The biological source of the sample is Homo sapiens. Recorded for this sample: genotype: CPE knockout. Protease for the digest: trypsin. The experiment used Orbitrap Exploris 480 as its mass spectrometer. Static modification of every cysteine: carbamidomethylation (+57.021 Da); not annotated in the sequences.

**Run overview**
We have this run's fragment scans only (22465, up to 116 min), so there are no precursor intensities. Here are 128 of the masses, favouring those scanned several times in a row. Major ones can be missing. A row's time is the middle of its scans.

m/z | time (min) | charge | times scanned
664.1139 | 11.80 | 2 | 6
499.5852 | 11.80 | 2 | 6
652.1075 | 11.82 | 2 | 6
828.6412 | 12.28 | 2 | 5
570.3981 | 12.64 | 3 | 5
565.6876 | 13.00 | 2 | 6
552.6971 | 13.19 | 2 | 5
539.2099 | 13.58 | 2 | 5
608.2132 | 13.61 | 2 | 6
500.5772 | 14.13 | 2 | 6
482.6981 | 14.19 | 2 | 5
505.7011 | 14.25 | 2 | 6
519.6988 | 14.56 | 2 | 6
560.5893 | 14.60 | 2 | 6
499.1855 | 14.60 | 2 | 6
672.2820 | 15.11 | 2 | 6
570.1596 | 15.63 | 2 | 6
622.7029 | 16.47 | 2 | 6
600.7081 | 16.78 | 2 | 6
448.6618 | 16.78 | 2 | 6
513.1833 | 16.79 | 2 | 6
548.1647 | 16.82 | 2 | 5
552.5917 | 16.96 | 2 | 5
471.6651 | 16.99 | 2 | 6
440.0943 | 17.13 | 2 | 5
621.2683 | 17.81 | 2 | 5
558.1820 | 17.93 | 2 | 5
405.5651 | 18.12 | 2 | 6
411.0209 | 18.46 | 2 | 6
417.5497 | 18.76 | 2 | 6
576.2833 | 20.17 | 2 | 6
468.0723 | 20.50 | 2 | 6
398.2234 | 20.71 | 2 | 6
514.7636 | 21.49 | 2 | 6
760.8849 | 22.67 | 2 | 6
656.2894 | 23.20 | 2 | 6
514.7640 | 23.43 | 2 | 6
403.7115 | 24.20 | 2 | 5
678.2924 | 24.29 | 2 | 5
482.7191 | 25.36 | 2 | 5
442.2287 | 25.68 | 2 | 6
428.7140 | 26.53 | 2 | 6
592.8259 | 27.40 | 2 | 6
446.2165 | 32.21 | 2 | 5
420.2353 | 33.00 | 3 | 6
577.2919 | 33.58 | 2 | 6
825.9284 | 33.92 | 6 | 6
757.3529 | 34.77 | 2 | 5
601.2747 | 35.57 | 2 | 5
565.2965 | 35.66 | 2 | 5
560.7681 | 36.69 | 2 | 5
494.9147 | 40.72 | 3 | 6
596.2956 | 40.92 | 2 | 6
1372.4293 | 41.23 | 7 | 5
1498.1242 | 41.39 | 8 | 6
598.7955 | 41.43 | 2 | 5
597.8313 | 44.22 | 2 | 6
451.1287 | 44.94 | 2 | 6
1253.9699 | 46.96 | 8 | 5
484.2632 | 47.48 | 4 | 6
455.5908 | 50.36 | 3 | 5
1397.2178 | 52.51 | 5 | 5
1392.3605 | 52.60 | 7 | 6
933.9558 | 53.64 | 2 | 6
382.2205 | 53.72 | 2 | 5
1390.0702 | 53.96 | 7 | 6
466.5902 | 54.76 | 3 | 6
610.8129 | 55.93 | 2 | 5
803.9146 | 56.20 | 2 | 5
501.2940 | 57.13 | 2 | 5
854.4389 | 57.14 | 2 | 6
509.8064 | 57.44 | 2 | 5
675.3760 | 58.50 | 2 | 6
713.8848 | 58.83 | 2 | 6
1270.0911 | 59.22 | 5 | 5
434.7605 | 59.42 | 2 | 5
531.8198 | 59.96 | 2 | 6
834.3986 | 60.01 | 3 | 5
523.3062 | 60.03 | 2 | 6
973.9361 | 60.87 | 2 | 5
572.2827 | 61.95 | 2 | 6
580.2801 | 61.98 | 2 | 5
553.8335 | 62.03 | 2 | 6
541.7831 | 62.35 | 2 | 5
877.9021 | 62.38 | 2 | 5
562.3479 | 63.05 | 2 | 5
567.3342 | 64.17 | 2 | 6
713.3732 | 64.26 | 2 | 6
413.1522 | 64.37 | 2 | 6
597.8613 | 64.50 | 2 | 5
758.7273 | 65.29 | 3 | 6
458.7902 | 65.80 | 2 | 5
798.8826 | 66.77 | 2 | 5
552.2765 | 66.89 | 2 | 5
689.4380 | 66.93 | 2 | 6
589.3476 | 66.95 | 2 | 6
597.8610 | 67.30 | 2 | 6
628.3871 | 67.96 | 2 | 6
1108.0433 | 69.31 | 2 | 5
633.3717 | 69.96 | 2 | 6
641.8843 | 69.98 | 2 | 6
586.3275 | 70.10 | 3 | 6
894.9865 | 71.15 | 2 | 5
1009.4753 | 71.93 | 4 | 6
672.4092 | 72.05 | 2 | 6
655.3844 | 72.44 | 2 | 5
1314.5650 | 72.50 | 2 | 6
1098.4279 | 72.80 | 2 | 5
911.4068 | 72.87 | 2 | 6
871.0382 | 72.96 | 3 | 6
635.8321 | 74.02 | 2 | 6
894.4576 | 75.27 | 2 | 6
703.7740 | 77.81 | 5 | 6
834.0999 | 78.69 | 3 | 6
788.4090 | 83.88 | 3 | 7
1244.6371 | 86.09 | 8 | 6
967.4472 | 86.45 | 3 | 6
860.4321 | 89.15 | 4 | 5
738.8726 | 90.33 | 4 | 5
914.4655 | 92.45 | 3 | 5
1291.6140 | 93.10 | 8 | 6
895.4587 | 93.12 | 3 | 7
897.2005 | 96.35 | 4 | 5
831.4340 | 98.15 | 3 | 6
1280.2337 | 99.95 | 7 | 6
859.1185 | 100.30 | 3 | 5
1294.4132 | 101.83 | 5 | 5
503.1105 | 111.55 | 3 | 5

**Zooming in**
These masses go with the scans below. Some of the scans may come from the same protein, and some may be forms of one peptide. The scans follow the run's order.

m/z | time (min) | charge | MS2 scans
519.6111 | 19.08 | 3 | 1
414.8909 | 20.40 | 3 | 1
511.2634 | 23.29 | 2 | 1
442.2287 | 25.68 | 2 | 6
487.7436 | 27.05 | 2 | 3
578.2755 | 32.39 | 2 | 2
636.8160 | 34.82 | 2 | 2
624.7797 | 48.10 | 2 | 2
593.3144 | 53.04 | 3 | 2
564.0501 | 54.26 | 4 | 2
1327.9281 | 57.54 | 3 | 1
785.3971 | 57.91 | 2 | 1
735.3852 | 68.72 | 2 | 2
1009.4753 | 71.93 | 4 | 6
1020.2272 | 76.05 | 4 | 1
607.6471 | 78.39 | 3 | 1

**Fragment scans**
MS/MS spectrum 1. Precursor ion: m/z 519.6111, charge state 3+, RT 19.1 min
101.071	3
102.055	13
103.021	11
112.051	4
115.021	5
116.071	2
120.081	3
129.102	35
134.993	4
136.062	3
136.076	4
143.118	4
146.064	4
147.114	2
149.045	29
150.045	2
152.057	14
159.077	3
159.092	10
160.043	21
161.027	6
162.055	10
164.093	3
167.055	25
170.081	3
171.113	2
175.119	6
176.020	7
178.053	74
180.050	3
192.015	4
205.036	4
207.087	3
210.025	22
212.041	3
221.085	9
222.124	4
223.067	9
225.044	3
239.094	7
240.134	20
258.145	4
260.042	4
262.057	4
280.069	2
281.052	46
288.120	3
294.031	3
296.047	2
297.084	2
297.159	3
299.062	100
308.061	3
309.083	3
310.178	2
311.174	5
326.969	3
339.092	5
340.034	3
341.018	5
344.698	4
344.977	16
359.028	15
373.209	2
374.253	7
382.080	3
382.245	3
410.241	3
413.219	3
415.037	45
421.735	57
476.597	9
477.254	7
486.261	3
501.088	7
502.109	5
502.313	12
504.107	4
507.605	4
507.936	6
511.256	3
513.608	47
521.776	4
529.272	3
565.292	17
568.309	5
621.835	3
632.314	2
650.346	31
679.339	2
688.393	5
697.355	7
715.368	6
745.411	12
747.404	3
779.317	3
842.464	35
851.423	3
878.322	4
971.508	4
Interpretation: EKGLSAEPGWQAKR
Estimated confidence: very strong
Ions assigned: immonium Q (101.071) | a1 (102.055) | immonium W (159.092) | y1 (175.119) | b2-H2O (240.134) | b2 (258.145) | int. SAE (288.120) | b3-H2O (297.159) | y5(2+) (344.698) | y6(2+) (373.209) | y3 (374.253) | b4-H2O (410.241) | y7-NH3(2+) (413.219) | y7(2+) (421.735) | y13(3+) (476.597) | y8-H2O(2+) (477.254) | y8(2+) (486.261) | y4 (502.313) | precursor-H2O(3+) (513.608) | y9(2+) (521.776) | y10(2+) (565.292) | b6-H2O (568.309) | y11(2+) (621.835) | y12(2+) (650.346) | y5 (688.393) | b7-H2O (697.355) | b7 (715.368) | y6 (745.411) | y7 (842.464) | b9-H2O (851.423) | y8 (971.508)

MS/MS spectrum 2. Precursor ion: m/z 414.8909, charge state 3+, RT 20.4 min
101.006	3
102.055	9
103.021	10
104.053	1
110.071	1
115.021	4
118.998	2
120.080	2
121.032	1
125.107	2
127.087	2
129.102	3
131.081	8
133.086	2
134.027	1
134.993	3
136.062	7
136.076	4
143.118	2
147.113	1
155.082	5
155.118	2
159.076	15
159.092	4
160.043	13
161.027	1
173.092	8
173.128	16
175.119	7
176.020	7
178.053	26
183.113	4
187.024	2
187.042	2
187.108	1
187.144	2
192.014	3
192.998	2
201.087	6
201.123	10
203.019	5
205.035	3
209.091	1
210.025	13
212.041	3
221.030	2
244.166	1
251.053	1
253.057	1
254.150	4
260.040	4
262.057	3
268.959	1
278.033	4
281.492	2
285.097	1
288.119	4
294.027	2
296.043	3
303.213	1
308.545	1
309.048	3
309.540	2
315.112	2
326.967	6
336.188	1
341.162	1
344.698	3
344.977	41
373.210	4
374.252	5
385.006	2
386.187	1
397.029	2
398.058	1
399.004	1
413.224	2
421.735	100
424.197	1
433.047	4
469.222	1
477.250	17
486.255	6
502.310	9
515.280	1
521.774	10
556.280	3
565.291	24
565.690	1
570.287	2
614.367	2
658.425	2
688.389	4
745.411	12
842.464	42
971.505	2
Against scan 1, the neutral mass is about 314.16 Da lighter. Recurring here: scan 1's y6, y6(2+), y7, y7(2+), y8, y8(2+), y9(2+) and y10(2+).
Interpretation: LSAEPGWQAKR
Estimated confidence: very strong
Ions assigned: immonium E (102.055) | int. PG-CO (127.087) | int. SA-CO (131.081) | int. PG (155.082) | int. SA (159.076) | immonium W (159.092) | int. AE-CO (173.092) | a2 (173.128) | y1 (175.119) | b2-H2O (183.113) | int. AE (201.087) | b2 (201.123) | a3 (244.166) | b3-H2O (254.150) | int. SAE (288.119) | y2 (303.213) | y5-NH3(2+) (336.188) | int. PGW (341.162) | y5(2+) (344.698) | y6(2+) (373.210) | y3 (374.252) | y7-NH3(2+) (413.224) | y7(2+) (421.735) | int. PGWQ (469.222) | y8-H2O(2+) (477.250) | y8(2+) (486.255) | y4 (502.310) | y9(2+) (521.774) | y10-H2O(2+) (556.280) | y10(2+) (565.291) | y5 (688.389) | y6 (745.411) | y7 (842.464) | y8 (971.505)

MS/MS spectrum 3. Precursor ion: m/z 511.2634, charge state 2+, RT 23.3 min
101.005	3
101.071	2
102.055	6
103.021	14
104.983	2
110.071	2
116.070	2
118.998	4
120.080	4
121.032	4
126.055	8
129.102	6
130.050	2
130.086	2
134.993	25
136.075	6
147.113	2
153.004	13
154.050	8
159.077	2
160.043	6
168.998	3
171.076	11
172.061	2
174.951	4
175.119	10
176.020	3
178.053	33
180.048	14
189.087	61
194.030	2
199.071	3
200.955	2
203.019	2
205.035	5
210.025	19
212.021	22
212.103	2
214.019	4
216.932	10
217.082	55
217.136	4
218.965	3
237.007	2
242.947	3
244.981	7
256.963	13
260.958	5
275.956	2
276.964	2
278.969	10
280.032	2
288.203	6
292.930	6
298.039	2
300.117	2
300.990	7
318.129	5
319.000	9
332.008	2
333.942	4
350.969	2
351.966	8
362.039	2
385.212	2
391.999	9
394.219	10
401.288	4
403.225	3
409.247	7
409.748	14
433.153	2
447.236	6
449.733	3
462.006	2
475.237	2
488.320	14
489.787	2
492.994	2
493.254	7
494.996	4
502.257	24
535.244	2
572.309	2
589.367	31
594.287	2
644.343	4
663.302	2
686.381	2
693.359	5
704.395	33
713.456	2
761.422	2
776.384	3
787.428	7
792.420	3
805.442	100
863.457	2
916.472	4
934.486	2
Interpretation: SETDTSLIR
Estimated confidence: very strong
Ions assigned: immonium E (102.055) | y1 (175.119) | a2 (189.087) | b2-H2O (199.071) | b2 (217.082) | y2 (288.203) | b3-H2O (300.117) | b3 (318.129) | y7-H2O(2+) (394.219) | y3 (401.288) | y7(2+) (403.225) | b4 (433.153) | y4 (488.320) | precursor-H2O(2+) (502.257) | y5 (589.367) | y6-H2O (686.381) | y6 (704.395) | y7-H2O (787.428) | y7 (805.442) | y8-H2O (916.472) | y8 (934.486)

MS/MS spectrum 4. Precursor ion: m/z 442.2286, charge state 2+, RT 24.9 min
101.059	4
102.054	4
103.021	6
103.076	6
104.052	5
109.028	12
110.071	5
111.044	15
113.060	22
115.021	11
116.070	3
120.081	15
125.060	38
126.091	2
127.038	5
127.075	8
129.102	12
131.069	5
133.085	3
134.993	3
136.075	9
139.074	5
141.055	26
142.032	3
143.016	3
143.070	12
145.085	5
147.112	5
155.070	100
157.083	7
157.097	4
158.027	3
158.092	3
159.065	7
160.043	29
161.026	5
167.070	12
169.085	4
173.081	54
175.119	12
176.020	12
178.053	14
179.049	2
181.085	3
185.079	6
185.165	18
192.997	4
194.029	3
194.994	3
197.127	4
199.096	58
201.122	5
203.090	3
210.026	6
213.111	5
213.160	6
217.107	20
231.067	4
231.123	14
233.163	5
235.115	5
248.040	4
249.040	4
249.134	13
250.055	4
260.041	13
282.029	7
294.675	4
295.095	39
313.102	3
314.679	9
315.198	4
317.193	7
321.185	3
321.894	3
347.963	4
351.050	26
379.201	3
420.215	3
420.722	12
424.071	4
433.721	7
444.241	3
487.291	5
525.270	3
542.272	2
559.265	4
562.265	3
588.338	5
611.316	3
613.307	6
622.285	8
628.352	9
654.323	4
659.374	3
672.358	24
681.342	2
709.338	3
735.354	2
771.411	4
Interpretation: none found

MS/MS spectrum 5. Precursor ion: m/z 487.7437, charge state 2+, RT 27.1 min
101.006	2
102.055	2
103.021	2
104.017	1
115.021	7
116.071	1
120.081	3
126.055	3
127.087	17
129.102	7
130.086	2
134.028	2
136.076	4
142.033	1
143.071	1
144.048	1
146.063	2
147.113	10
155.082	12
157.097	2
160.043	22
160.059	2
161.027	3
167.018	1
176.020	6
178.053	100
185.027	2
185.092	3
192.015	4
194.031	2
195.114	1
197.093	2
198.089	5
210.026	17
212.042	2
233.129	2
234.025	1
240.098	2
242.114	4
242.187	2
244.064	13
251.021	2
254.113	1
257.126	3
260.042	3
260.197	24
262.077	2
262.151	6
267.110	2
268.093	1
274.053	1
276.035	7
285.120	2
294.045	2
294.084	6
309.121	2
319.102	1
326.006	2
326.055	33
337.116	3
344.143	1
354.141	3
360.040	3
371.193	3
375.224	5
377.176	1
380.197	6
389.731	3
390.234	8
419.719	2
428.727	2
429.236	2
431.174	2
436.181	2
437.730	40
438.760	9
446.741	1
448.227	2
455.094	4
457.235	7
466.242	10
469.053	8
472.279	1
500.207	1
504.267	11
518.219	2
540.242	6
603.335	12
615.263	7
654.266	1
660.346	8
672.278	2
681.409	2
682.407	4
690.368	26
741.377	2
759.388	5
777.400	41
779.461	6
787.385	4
Interpretation: (carb)-GPSSVEDIK
Estimated confidence: strong
Ions assigned: immonium E (102.055) | y1-H2O (129.102) | y1-NH3 (130.086) | y1 (147.113) | b2 (198.089) | y2-H2O (242.187) | a3 (257.126) | y2 (260.197) | b3-H2O (267.110) | b3 (285.120) | int. VED (344.143) | b4-H2O (354.141) | int. PSSV (371.193) | y3 (375.224) | y7-H2O(2+) (380.197) | y8-H2O(2+) (428.727) | int. SVED (431.174) | y8(2+) (437.730) | y4 (504.267) | y5 (603.335) | int. PSSVED (615.263) | y6 (690.368) | y7-H2O (759.388) | y7 (777.400)

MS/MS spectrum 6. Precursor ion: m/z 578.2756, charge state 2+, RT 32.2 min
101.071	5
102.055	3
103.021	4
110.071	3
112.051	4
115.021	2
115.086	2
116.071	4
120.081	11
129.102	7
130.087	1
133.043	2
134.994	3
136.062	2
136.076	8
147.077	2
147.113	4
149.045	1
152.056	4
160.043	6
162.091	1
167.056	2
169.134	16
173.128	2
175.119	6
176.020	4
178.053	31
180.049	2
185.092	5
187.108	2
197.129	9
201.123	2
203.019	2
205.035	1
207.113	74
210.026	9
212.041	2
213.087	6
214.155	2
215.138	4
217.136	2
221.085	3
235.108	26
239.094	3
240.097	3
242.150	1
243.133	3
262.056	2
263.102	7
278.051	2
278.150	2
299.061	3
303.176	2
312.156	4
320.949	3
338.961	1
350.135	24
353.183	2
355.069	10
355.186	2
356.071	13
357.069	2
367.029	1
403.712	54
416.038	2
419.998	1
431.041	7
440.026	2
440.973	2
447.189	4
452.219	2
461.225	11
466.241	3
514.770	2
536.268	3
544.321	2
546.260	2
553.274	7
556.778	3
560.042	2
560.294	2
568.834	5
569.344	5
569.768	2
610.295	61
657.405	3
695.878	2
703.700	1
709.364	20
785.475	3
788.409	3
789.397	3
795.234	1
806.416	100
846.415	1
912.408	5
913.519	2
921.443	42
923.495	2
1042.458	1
Interpretation: SFDPVGSYQR
Estimated confidence: very strong
Ions assigned: immonium Q (101.071) | immonium F (120.081) | immonium Y (136.076) | int. PV-CO (169.134) | y1 (175.119) | int. DP-CO (185.092) | int. PV (197.129) | a2 (207.113) | int. DP (213.087) | b2 (235.108) | int. FD (263.102) | y2 (303.176) | int. DPV (312.156) | b3 (350.135) | y6(2+) (355.186) | y7(2+) (403.712) | b4 (447.189) | y8-H2O(2+) (452.219) | y8(2+) (461.225) | y3 (466.241) | b5 (546.260) | y4 (553.274) | precursor-NH3(2+) (569.768) | y5 (610.295) | y6 (709.364) | y7-H2O (788.409) | y7-NH3 (789.397) | y7 (806.416) | y8 (921.443)

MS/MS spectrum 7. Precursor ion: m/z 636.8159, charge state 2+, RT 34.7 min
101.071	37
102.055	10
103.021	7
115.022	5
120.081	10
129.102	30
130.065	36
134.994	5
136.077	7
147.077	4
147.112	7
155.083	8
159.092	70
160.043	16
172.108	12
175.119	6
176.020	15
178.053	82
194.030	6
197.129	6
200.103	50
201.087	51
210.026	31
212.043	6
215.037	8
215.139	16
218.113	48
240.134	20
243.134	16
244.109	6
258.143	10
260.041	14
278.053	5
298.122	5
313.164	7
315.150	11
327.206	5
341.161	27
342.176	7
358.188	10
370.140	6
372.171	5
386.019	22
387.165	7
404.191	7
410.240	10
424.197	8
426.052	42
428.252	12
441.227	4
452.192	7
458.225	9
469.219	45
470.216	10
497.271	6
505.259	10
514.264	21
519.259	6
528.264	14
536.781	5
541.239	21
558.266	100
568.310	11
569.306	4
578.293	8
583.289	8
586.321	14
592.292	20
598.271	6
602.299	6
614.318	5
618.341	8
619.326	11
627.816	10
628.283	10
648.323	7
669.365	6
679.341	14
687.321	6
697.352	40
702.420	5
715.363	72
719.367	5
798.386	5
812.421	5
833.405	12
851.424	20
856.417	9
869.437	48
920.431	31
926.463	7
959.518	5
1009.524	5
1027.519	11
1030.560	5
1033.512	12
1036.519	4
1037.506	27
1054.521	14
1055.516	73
Compared with scan 1, this peptide measures about 284.19 Da lighter. Shared peaks include scan 1's b2 and b7. Shifted by that mass: scan 1's y4 to 218.113 (y2 here), y5 to 404.191 (y3 here), y7 to 558.266 (y5 here), y8 to 687.321 (y6 here).
Interpretation: EKGLSAEPGWQA
Estimated confidence: very strong
Ions assigned: immonium Q (101.071) | a1 (102.055) | int. PG (155.083) | immonium W (159.092) | y2-H2O (200.103) | y2-NH3 (201.087) | y2 (218.113) | b2-H2O (240.134) | int. GW (244.109) | b2 (258.143) | int. PGW (341.161) | b7(2+) (358.188) | y3-NH3 (387.165) | y3 (404.191) | b4-H2O (410.240) | b4 (428.252) | int. PGWQ (469.219) | b5-H2O (497.271) | b10-H2O(2+) (519.259) | b10(2+) (528.264) | y5-NH3 (541.239) | y5 (558.266) | b6-H2O (568.310) | b11-H2O(2+) (583.289) | b6 (586.321) | b11(2+) (592.292) | precursor-H2O(2+) (627.816) | y6 (687.321) | b7-H2O (697.352) | b7 (715.363) | b8 (812.421) | b9-H2O (851.424) | b9 (869.437) | a10 (1027.519) | b10-H2O (1037.506) | b10 (1055.516)

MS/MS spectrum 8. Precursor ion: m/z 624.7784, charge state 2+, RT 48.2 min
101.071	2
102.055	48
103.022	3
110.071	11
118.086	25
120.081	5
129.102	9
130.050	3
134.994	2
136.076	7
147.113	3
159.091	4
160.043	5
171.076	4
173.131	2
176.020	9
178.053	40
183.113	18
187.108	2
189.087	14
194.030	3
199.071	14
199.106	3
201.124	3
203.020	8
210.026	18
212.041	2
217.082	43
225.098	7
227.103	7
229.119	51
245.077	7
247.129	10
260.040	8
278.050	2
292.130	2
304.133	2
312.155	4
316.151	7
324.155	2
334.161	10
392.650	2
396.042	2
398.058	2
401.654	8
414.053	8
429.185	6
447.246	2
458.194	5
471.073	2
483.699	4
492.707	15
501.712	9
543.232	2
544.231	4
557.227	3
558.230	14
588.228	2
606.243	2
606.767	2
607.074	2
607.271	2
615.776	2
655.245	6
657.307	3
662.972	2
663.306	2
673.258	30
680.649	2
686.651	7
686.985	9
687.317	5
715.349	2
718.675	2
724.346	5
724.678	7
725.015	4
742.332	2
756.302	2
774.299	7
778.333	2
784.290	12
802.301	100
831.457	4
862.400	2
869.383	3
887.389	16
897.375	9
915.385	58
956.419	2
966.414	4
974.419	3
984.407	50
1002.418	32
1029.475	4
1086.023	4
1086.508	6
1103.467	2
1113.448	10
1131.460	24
Interpretation: HSGFEDELSEV
Estimated confidence: very strong
Ions assigned: immonium E (102.055) | immonium H (110.071) | y1 (118.086) | immonium F (120.081) | int. LS-H2O (183.113) | int. SE-CO (189.087) | int. SE-H2O (199.071) | int. LS (201.124) | int. SE (217.082) | b2 (225.098) | y2-H2O (229.119) | int. ED (245.077) | y2 (247.129) | int. SGF (292.130) | y3-H2O (316.151) | y3 (334.161) | b7-H2O(2+) (392.650) | b7(2+) (401.654) | b4 (429.185) | y4 (447.246) | b8(2+) (458.194) | b9-H2O(2+) (492.707) | b9(2+) (501.712) | b10-H2O(2+) (557.227) | b5 (558.230) | b6-H2O (655.245) | b6 (673.258) | b7-H2O (784.290) | b7 (802.301) | a8 (887.389) | b8-H2O (897.375) | b8 (915.385) | a9 (974.419) | b9-H2O (984.407) | b9 (1002.418) | a10 (1103.467) | b10-H2O (1113.448) | b10 (1131.460)

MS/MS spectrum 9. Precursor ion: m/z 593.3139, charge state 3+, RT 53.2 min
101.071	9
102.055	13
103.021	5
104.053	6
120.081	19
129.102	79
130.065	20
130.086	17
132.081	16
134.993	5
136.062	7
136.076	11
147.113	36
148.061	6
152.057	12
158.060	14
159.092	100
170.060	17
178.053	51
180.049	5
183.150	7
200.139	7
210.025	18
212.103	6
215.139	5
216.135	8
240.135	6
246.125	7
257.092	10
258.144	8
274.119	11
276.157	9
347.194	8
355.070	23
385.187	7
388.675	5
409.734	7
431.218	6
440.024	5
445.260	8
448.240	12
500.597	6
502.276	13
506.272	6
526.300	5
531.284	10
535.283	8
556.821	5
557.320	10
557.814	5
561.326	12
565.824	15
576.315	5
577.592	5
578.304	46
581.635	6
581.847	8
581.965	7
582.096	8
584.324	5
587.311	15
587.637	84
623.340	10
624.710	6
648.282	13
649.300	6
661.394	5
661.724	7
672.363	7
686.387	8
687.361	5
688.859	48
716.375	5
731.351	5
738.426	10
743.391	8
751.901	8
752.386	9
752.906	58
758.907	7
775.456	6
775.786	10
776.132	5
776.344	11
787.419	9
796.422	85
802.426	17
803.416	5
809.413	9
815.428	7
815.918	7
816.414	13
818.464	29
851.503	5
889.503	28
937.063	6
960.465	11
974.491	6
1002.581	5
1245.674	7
Interpretation: WSKMDQLAKELTAEK
Estimated confidence: very strong
Ions assigned: immonium Q (101.071) | immonium E (102.055) | immonium M (104.053) | y1-H2O (129.102) | y1-NH3 (130.086) | y1 (147.113) | immonium W (159.092) | int. AK (200.139) | int. LT (215.139) | int. SK (216.135) | a2 (246.125) | y2-H2O (258.144) | b2 (274.119) | y2 (276.157) | y3 (347.194) | b3-NH3 (385.187) | b6(2+) (388.675) | y7(2+) (409.734) | y4-NH3 (431.218) | y8(2+) (445.260) | y4 (448.240) | y13(3+) (502.276) | y14(3+) (531.284) | y10-H2O(2+) (556.821) | y10-NH3(2+) (557.320) | y5 (561.326) | y10(2+) (565.824) | precursor-H2O(3+) (587.311) | precursor-NH3(3+) (587.637) | y11(2+) (623.340) | b5 (648.282) | y6-H2O (672.363) | y12(2+) (688.859) | b12(2+) (716.375) | b13(2+) (751.901) | y13(2+) (752.906) | b6 (776.344) | y14-H2O(2+) (787.419) | y14(2+) (796.422) | b14(2+) (816.414) | y7 (818.464) | y8 (889.503) | b8 (960.465) | y9 (1002.581) | y11 (1245.674)

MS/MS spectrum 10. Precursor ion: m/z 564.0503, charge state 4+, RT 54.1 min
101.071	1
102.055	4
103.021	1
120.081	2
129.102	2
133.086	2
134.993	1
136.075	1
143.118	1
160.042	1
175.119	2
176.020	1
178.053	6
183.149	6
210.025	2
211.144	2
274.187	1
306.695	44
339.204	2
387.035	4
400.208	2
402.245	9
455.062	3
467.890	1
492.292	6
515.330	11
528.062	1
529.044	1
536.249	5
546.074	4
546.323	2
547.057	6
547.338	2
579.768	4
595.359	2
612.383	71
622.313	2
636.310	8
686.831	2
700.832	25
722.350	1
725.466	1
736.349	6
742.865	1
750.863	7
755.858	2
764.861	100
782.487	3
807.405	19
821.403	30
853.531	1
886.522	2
Interpretation: GWRPSSREDSLEAGLPLQVR
Estimated confidence: very strong
Ions assigned: immonium Q (101.071) | immonium E (102.055) | y1 (175.119) | int. LP-CO (183.149) | int. LP (211.144) | y2 (274.187) | y5(2+) (306.695) | int. PLQ (339.204) | b3 (400.208) | y3 (402.245) | y4 (515.330) | b9(2+) (536.249) | b10(2+) (579.768) | y5-NH3 (595.359) | y5 (612.383) | b11(2+) (636.310) | b12(2+) (700.832) | y6 (725.466) | b13(2+) (736.349) | b14-H2O(2+) (755.858) | b14(2+) (764.861) | y7 (782.487) | b15(2+) (821.403) | y8 (853.531)

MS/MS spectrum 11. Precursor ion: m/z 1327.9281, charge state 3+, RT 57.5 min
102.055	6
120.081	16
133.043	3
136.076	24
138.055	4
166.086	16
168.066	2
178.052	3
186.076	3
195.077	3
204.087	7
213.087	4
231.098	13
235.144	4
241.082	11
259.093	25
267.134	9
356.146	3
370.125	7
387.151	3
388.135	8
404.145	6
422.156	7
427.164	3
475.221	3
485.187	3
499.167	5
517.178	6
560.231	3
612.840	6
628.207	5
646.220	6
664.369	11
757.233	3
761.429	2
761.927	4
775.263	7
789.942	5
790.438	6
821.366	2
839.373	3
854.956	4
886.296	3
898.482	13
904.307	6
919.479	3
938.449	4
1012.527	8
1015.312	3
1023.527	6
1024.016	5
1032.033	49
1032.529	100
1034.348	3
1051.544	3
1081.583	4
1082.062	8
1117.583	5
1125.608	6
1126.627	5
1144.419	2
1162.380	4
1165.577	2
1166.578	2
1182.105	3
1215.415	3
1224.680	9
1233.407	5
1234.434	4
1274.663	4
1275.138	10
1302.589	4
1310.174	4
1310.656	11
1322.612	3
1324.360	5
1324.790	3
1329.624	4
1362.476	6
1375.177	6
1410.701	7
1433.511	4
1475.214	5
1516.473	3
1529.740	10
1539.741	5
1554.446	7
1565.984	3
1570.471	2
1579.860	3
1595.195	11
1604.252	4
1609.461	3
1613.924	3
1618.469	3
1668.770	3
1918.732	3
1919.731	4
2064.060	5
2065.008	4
Interpretation: unidentified

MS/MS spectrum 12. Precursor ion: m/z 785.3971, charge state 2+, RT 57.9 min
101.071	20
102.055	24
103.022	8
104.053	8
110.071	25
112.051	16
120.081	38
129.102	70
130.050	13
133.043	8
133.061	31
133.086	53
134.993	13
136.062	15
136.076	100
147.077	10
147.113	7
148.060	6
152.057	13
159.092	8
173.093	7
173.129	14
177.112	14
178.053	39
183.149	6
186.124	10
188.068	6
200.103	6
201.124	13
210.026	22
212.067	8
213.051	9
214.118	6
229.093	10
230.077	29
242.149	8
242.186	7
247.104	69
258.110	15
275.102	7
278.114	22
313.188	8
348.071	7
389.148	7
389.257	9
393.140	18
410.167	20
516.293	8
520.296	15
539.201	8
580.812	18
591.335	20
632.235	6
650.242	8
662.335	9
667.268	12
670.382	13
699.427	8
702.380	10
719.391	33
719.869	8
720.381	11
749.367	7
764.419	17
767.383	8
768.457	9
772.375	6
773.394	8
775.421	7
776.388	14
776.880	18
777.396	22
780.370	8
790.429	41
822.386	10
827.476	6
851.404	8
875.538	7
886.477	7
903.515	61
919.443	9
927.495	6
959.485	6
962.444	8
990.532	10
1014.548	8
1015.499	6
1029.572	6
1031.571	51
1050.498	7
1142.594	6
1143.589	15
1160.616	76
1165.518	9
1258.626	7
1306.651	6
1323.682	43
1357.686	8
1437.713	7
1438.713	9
Interpretation: KLFMAQALQEYNN
Estimated confidence: very strong
Ions assigned: immonium Q (101.071) | immonium E (102.055) | immonium M (104.053) | immonium F (120.081) | y1 (133.061) | immonium Y (136.076) | int. AQ (200.103) | y2-H2O (229.093) | y2-NH3 (230.077) | int. LQ (242.149) | b2 (242.186) | y2 (247.104) | int. QE (258.110) | int. YN (278.114) | int. QAL (313.188) | b3 (389.257) | y3-NH3 (393.140) | y3 (410.167) | b9(2+) (516.293) | b4 (520.296) | b10(2+) (580.812) | b5 (591.335) | y5-NH3 (650.242) | b11(2+) (662.335) | y5 (667.268) | b6 (719.391) | b7-NH3 (773.394) | precursor-H2O(2+) (776.388) | precursor-NH3(2+) (776.880) | b7 (790.429) | b8-NH3 (886.477) | b8 (903.515) | b9-NH3 (1014.548) | b9 (1031.571) | y9 (1050.498) | b10-H2O (1142.594) | b10-NH3 (1143.589) | b10 (1160.616) | b11-NH3 (1306.651) | b11 (1323.682) | b12 (1437.713) | b12 13C (1438.713)

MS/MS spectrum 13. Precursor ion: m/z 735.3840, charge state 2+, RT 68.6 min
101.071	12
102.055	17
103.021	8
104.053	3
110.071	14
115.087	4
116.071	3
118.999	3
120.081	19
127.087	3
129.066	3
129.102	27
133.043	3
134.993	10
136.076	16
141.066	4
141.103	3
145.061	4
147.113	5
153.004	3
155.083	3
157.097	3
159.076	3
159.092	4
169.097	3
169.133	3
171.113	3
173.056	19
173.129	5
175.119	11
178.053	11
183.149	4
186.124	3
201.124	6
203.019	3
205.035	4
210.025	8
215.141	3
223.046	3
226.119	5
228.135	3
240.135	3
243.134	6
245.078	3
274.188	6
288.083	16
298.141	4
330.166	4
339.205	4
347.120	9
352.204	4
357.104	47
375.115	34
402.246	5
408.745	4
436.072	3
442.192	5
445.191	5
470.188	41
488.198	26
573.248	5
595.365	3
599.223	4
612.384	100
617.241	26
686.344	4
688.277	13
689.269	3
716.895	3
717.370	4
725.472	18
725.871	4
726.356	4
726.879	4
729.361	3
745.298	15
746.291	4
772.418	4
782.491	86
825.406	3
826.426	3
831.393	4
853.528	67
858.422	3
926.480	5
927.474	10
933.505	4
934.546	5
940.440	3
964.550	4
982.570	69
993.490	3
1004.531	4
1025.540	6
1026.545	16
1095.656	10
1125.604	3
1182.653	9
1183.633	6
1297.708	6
Against scan 10, the neutral mass is about 783.42 Da lighter. Shared peaks include that scan's y1, y2, y3, y5, y6, y7 and y8.
Interpretation: (carb)-EDSLEAGLPLQVR
Estimated confidence: strong
Ions assigned: immonium Q (101.071) | immonium E (102.055) | int. AG (129.066) | a1 (145.061) | int. GL (171.113) | b1 (173.056) | int. SL-CO (173.129) | y1 (175.119) | int. SL (201.124) | int. LE-CO (215.141) | int. QV (228.135) | int. LE (243.134) | y2 (274.188) | b2 (288.083) | int. SLE (330.166) | int. PLQ (339.205) | a3 (347.120) | b3-H2O (357.104) | b3 (375.115) | y3 (402.246) | int. DSLE (445.191) | b4-H2O (470.188) | b4 (488.198) | y5 (612.384) | b5 (617.241) | b6 (688.277) | y6 (725.472) | precursor-NH3(2+) (726.879) | b7 (745.298) | y7 (782.491) | y8 (853.528) | y9-H2O (964.550) | y9 (982.570) | y10 (1095.656) | y12 (1297.708)

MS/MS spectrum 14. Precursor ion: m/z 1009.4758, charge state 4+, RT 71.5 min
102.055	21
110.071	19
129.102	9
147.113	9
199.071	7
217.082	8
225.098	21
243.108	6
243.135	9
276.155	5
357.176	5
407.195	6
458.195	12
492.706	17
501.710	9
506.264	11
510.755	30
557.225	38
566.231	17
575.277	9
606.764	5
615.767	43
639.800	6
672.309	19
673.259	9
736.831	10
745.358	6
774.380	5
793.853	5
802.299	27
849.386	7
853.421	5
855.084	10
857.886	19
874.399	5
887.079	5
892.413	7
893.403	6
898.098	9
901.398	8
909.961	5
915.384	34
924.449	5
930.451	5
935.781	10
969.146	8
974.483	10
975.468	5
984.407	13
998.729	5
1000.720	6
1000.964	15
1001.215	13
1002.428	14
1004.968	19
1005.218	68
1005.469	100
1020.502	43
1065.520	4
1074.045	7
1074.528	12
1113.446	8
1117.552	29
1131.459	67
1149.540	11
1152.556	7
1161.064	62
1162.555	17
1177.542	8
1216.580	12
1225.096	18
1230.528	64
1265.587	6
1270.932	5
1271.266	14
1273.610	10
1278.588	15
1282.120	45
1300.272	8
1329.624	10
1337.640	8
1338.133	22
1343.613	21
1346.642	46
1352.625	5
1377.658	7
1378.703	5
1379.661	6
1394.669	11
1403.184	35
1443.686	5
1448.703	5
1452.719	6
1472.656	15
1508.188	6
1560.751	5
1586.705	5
Against scan 8, this peptide measures about 2786.33 Da heavier. Shared peaks include scan 8's b2, b6, b7, b8, b8(2+), b9, b9(2+) and b10.
Interpretation: HSGFEDELSEVLENQSSQAELKEAVEEPSSKDVMEK
Estimated confidence: very strong
Ions assigned: immonium E (102.055) | immonium H (110.071) | y1-H2O (129.102) | y1 (147.113) | int. SE-H2O (199.071) | int. SE (217.082) | b2 (225.098) | int. NQ (243.108) | int. EL (243.135) | y2 (276.155) | int. LEN (357.176) | y3 (407.195) | b8(2+) (458.195) | b9-H2O(2+) (492.706) | b9(2+) (501.710) | y4 (506.264) | y9(2+) (510.755) | b10-H2O(2+) (557.225) | b10(2+) (566.231) | y10(2+) (575.277) | b11-H2O(2+) (606.764) | b11(2+) (615.767) | y11(2+) (639.800) | b12(2+) (672.309) | b6 (673.259) | b13(2+) (736.831) | y20(3+) (745.358) | y21(3+) (774.380) | b14(2+) (793.853) | b7 (802.299) | y15(2+) (853.421) | y23(3+) (855.084) | b15(2+) (857.886) | y24(3+) (898.098) | b16(2+) (901.398) | y16(2+) (909.961) | b8 (915.384) | y25(3+) (935.781) | y17(2+) (974.483) | b9-H2O (984.407) | b9 (1002.428) | precursor-H2O(4+) (1004.968) | precursor-NH3(4+) (1005.218) | precursor-NH3(4+) 13C (1005.469) | y9 (1020.502) | y19-NH3(2+) (1065.520) | b10-H2O (1113.446) | y20(2+) (1117.552) | b10 (1131.459) | y10 (1149.540) | y21-NH3(2+) (1152.556) | y21(2+) (1161.064) | y22-NH3(2+) (1216.580) | y22(2+) (1225.096) | b11 (1230.528) | y34(3+) (1270.932) | y34(3+) 13C (1271.266) | y23-NH3(2+) (1273.610) | y11 (1278.588) | y23(2+) (1282.120) | b24(2+) (1329.624) | y24-H2O(2+) (1337.640) | y24-NH3(2+) (1338.133) | b12 (1343.613) | y24(2+) (1346.642) | y12 (1377.658) | y25-NH3(2+) (1394.669) | y25(2+) (1403.184) | b26(2+) (1443.686) | y13 (1448.703) | y26(2+) (1452.719) | b13 (1472.656) | b27(2+) (1508.188) | y28(2+) (1560.751) | b14 (1586.705)

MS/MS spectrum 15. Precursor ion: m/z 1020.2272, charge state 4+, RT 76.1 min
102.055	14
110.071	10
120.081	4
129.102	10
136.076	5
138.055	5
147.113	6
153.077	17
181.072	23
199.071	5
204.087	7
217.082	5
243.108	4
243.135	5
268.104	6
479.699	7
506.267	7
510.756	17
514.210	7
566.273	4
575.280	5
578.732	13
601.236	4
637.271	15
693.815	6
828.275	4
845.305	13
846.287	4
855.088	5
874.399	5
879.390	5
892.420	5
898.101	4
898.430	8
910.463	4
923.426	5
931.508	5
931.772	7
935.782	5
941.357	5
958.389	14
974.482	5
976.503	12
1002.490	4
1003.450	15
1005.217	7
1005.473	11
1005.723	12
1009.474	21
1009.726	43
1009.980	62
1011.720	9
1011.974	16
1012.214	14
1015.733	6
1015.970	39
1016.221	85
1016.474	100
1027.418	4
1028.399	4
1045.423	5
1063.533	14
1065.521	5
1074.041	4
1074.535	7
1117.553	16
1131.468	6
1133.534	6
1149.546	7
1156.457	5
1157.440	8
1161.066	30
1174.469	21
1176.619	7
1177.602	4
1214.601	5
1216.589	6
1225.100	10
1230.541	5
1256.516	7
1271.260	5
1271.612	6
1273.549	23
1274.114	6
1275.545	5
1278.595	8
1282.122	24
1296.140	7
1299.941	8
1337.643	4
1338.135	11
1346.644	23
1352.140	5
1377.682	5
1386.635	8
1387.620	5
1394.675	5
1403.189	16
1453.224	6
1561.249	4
Compared with scan 14, the neutral mass is about 43.01 Da heavier. The peaks in common include scan 14's y21(2+), y22(2+), y23(2+), y23(3+), y24(2+), y24(3+), y25(2+) and y25(3+). Moved by the same mass, divided by the ion's charge: scan 14's b2 to 268.104, b7 to 845.305, b8 to 958.389, b8(2+) to 479.699, b9 to 1045.423.
Interpretation: (carb)-HSGFEDELSEVLENQSSQAELKEAVEEPSSKDVMEK
Estimated confidence: moderate
Ions assigned: immonium E (102.055) | immonium H (110.071) | immonium F (120.081) | y1-H2O (129.102) | y1 (147.113) | a1 (153.077) | b1 (181.072) | int. SE-H2O (199.071) | int. SE (217.082) | int. NQ (243.108) | int. EL (243.135) | b2 (268.104) | b8(2+) (479.699) | y4 (506.267) | y9(2+) (510.756) | b9-H2O(2+) (514.210) | y10-H2O(2+) (566.273) | y10(2+) (575.280) | b10-H2O(2+) (578.732) | b5 (601.236) | b11(2+) (637.271) | b12(2+) (693.815) | b7 (845.305) | y23(3+) (855.088) | b15(2+) (879.390) | y24(3+) (898.101) | y24(3+) 13C (898.430) | y25(3+) (935.782) | b8 (958.389) | y17(2+) (974.482) | y9-H2O (1002.490) | precursor-H2O(4+) (1015.733) | precursor-NH3(4+) (1015.970) | precursor-NH3(4+) 13C (1016.221) | precursor-NH3(4+) 13C2 (1016.474) | b9-H2O (1027.418) | b9 (1045.423) | y19-NH3(2+) (1065.521) | y19(2+) (1074.041) | y19(2+) 13C (1074.535) | y20(2+) (1117.553) | y10 (1149.546) | b10-H2O (1156.457) | y21(2+) (1161.066) | b10 (1174.469) | y22-NH3(2+) (1216.589) | y22(2+) (1225.100) | b11 (1273.549) | y11 (1278.595) | y23(2+) (1282.122) | y35(3+) (1299.941) | y24-H2O(2+) (1337.643) | y24-NH3(2+) (1338.135) | y24(2+) (1346.644) | y12 (1377.682) | b12 (1386.635) | y25-NH3(2+) (1394.675) | y25(2+) (1403.189)

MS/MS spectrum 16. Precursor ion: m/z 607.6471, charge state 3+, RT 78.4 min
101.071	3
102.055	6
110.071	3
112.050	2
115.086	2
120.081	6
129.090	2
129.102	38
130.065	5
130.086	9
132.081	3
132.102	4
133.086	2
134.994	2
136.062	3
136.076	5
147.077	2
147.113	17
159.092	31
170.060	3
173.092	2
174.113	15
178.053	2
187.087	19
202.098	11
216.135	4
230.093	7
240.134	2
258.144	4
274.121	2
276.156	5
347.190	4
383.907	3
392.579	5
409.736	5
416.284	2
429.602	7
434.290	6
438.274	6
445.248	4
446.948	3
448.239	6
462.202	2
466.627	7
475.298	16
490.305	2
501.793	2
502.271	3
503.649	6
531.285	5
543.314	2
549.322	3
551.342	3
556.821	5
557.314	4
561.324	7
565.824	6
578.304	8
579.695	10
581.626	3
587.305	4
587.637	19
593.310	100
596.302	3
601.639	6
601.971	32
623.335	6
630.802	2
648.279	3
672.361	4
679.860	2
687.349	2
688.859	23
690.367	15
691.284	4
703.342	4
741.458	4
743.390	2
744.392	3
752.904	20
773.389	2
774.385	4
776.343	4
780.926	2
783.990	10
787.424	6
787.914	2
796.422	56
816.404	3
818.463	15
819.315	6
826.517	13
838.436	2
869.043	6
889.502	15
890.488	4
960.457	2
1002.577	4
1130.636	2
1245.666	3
Relative to scan 9, this peptide measures about 43.00 Da heavier. Shared peaks include scan 9's y10(2+), y11, y11(2+), y12(2+), y13(2+), y13(3+), y14(2+) and y14(3+). Moved by the same mass, divided by the ion's charge: scan 9's b5 to 691.284, b13(2+) to 773.389.
Interpretation: (carb)-WSKMDQLAKELTAEK
Estimated confidence: strong
Ions assigned: immonium Q (101.071) | immonium E (102.055) | y1-H2O (129.102) | y1-NH3 (130.086) | y1 (147.113) | immonium W (159.092) | int. TA (173.092) | a1 (202.098) | int. SK (216.135) | b1 (230.093) | y2-H2O (258.144) | y2 (276.156) | y3 (347.190) | y7(2+) (409.736) | y8(2+) (445.248) | y4 (448.239) | int. SKMD (462.202) | y9(2+) (501.793) | y13(3+) (502.271) | y14(3+) (531.285) | y5-H2O (543.314) | y10-H2O(2+) (556.821) | y10-NH3(2+) (557.314) | y5 (561.324) | y10(2+) (565.824) | precursor-H2O(3+) (601.639) | precursor-NH3(3+) (601.971) | y11(2+) (623.335) | b10(2+) (630.802) | y6-H2O (672.361) | y12-H2O(2+) (679.860) | b11(2+) (687.349) | y12(2+) (688.859) | y6 (690.367) | b5 (691.284) | y13-NH3(2+) (744.392) | y13(2+) (752.904) | b13(2+) (773.389) | y14-H2O(2+) (787.424) | y14-NH3(2+) (787.914) | y14(2+) (796.422) | y7 (818.463) | y8 (889.502) | y9 (1002.577) | y10 (1130.636) | y11 (1245.666)

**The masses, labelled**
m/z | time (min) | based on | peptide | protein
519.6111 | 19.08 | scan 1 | EKGLSAEPGWQAKR | CHGA
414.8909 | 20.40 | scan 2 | LSAEPGWQAKR | CHGA
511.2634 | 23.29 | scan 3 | SETDTSLIR | CCT6A
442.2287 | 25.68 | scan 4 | not assigned | -
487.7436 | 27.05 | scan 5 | (carb)-GPSSVEDIK | NPM1
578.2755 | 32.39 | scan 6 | SFDPVGSYQR | PSMB1
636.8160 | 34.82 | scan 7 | EKGLSAEPGWQA | CHGA
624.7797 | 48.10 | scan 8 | HSGFEDELSEV | CHGA
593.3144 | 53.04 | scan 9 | WSKMDQLAKELTAEK | CHGA
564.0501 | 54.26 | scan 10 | GWRPSSREDSLEAGLPLQVR | CHGA
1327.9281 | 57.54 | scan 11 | not assigned | -
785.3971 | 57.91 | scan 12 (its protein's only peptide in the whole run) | KLFMAQALQEYNN | EIF3H (rests on one peptide)
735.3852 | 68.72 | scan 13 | (carb)-EDSLEAGLPLQVR | CHGA
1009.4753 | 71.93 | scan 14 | HSGFEDELSEVLENQSSQAELKEAVEEPSSKDVMEK | CHGA
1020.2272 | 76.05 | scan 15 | (carb)-HSGFEDELSEVLENQSSQAELKEAVEEPSSKDVMEK (uncertain) | CHGA, if the peptide is right
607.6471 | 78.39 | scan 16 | (carb)-WSKMDQLAKELTAEK | CHGA

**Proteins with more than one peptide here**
- Scans 1, 2, 7, 8, 9, 10, 13, 14 and 16: 8 peptides of Chromogranin-A (CHGA, P10645). These scans cover residues 97-132, 214-227, 342-356 and 393-412 of its 457 residues. Scan 15 may belong here too.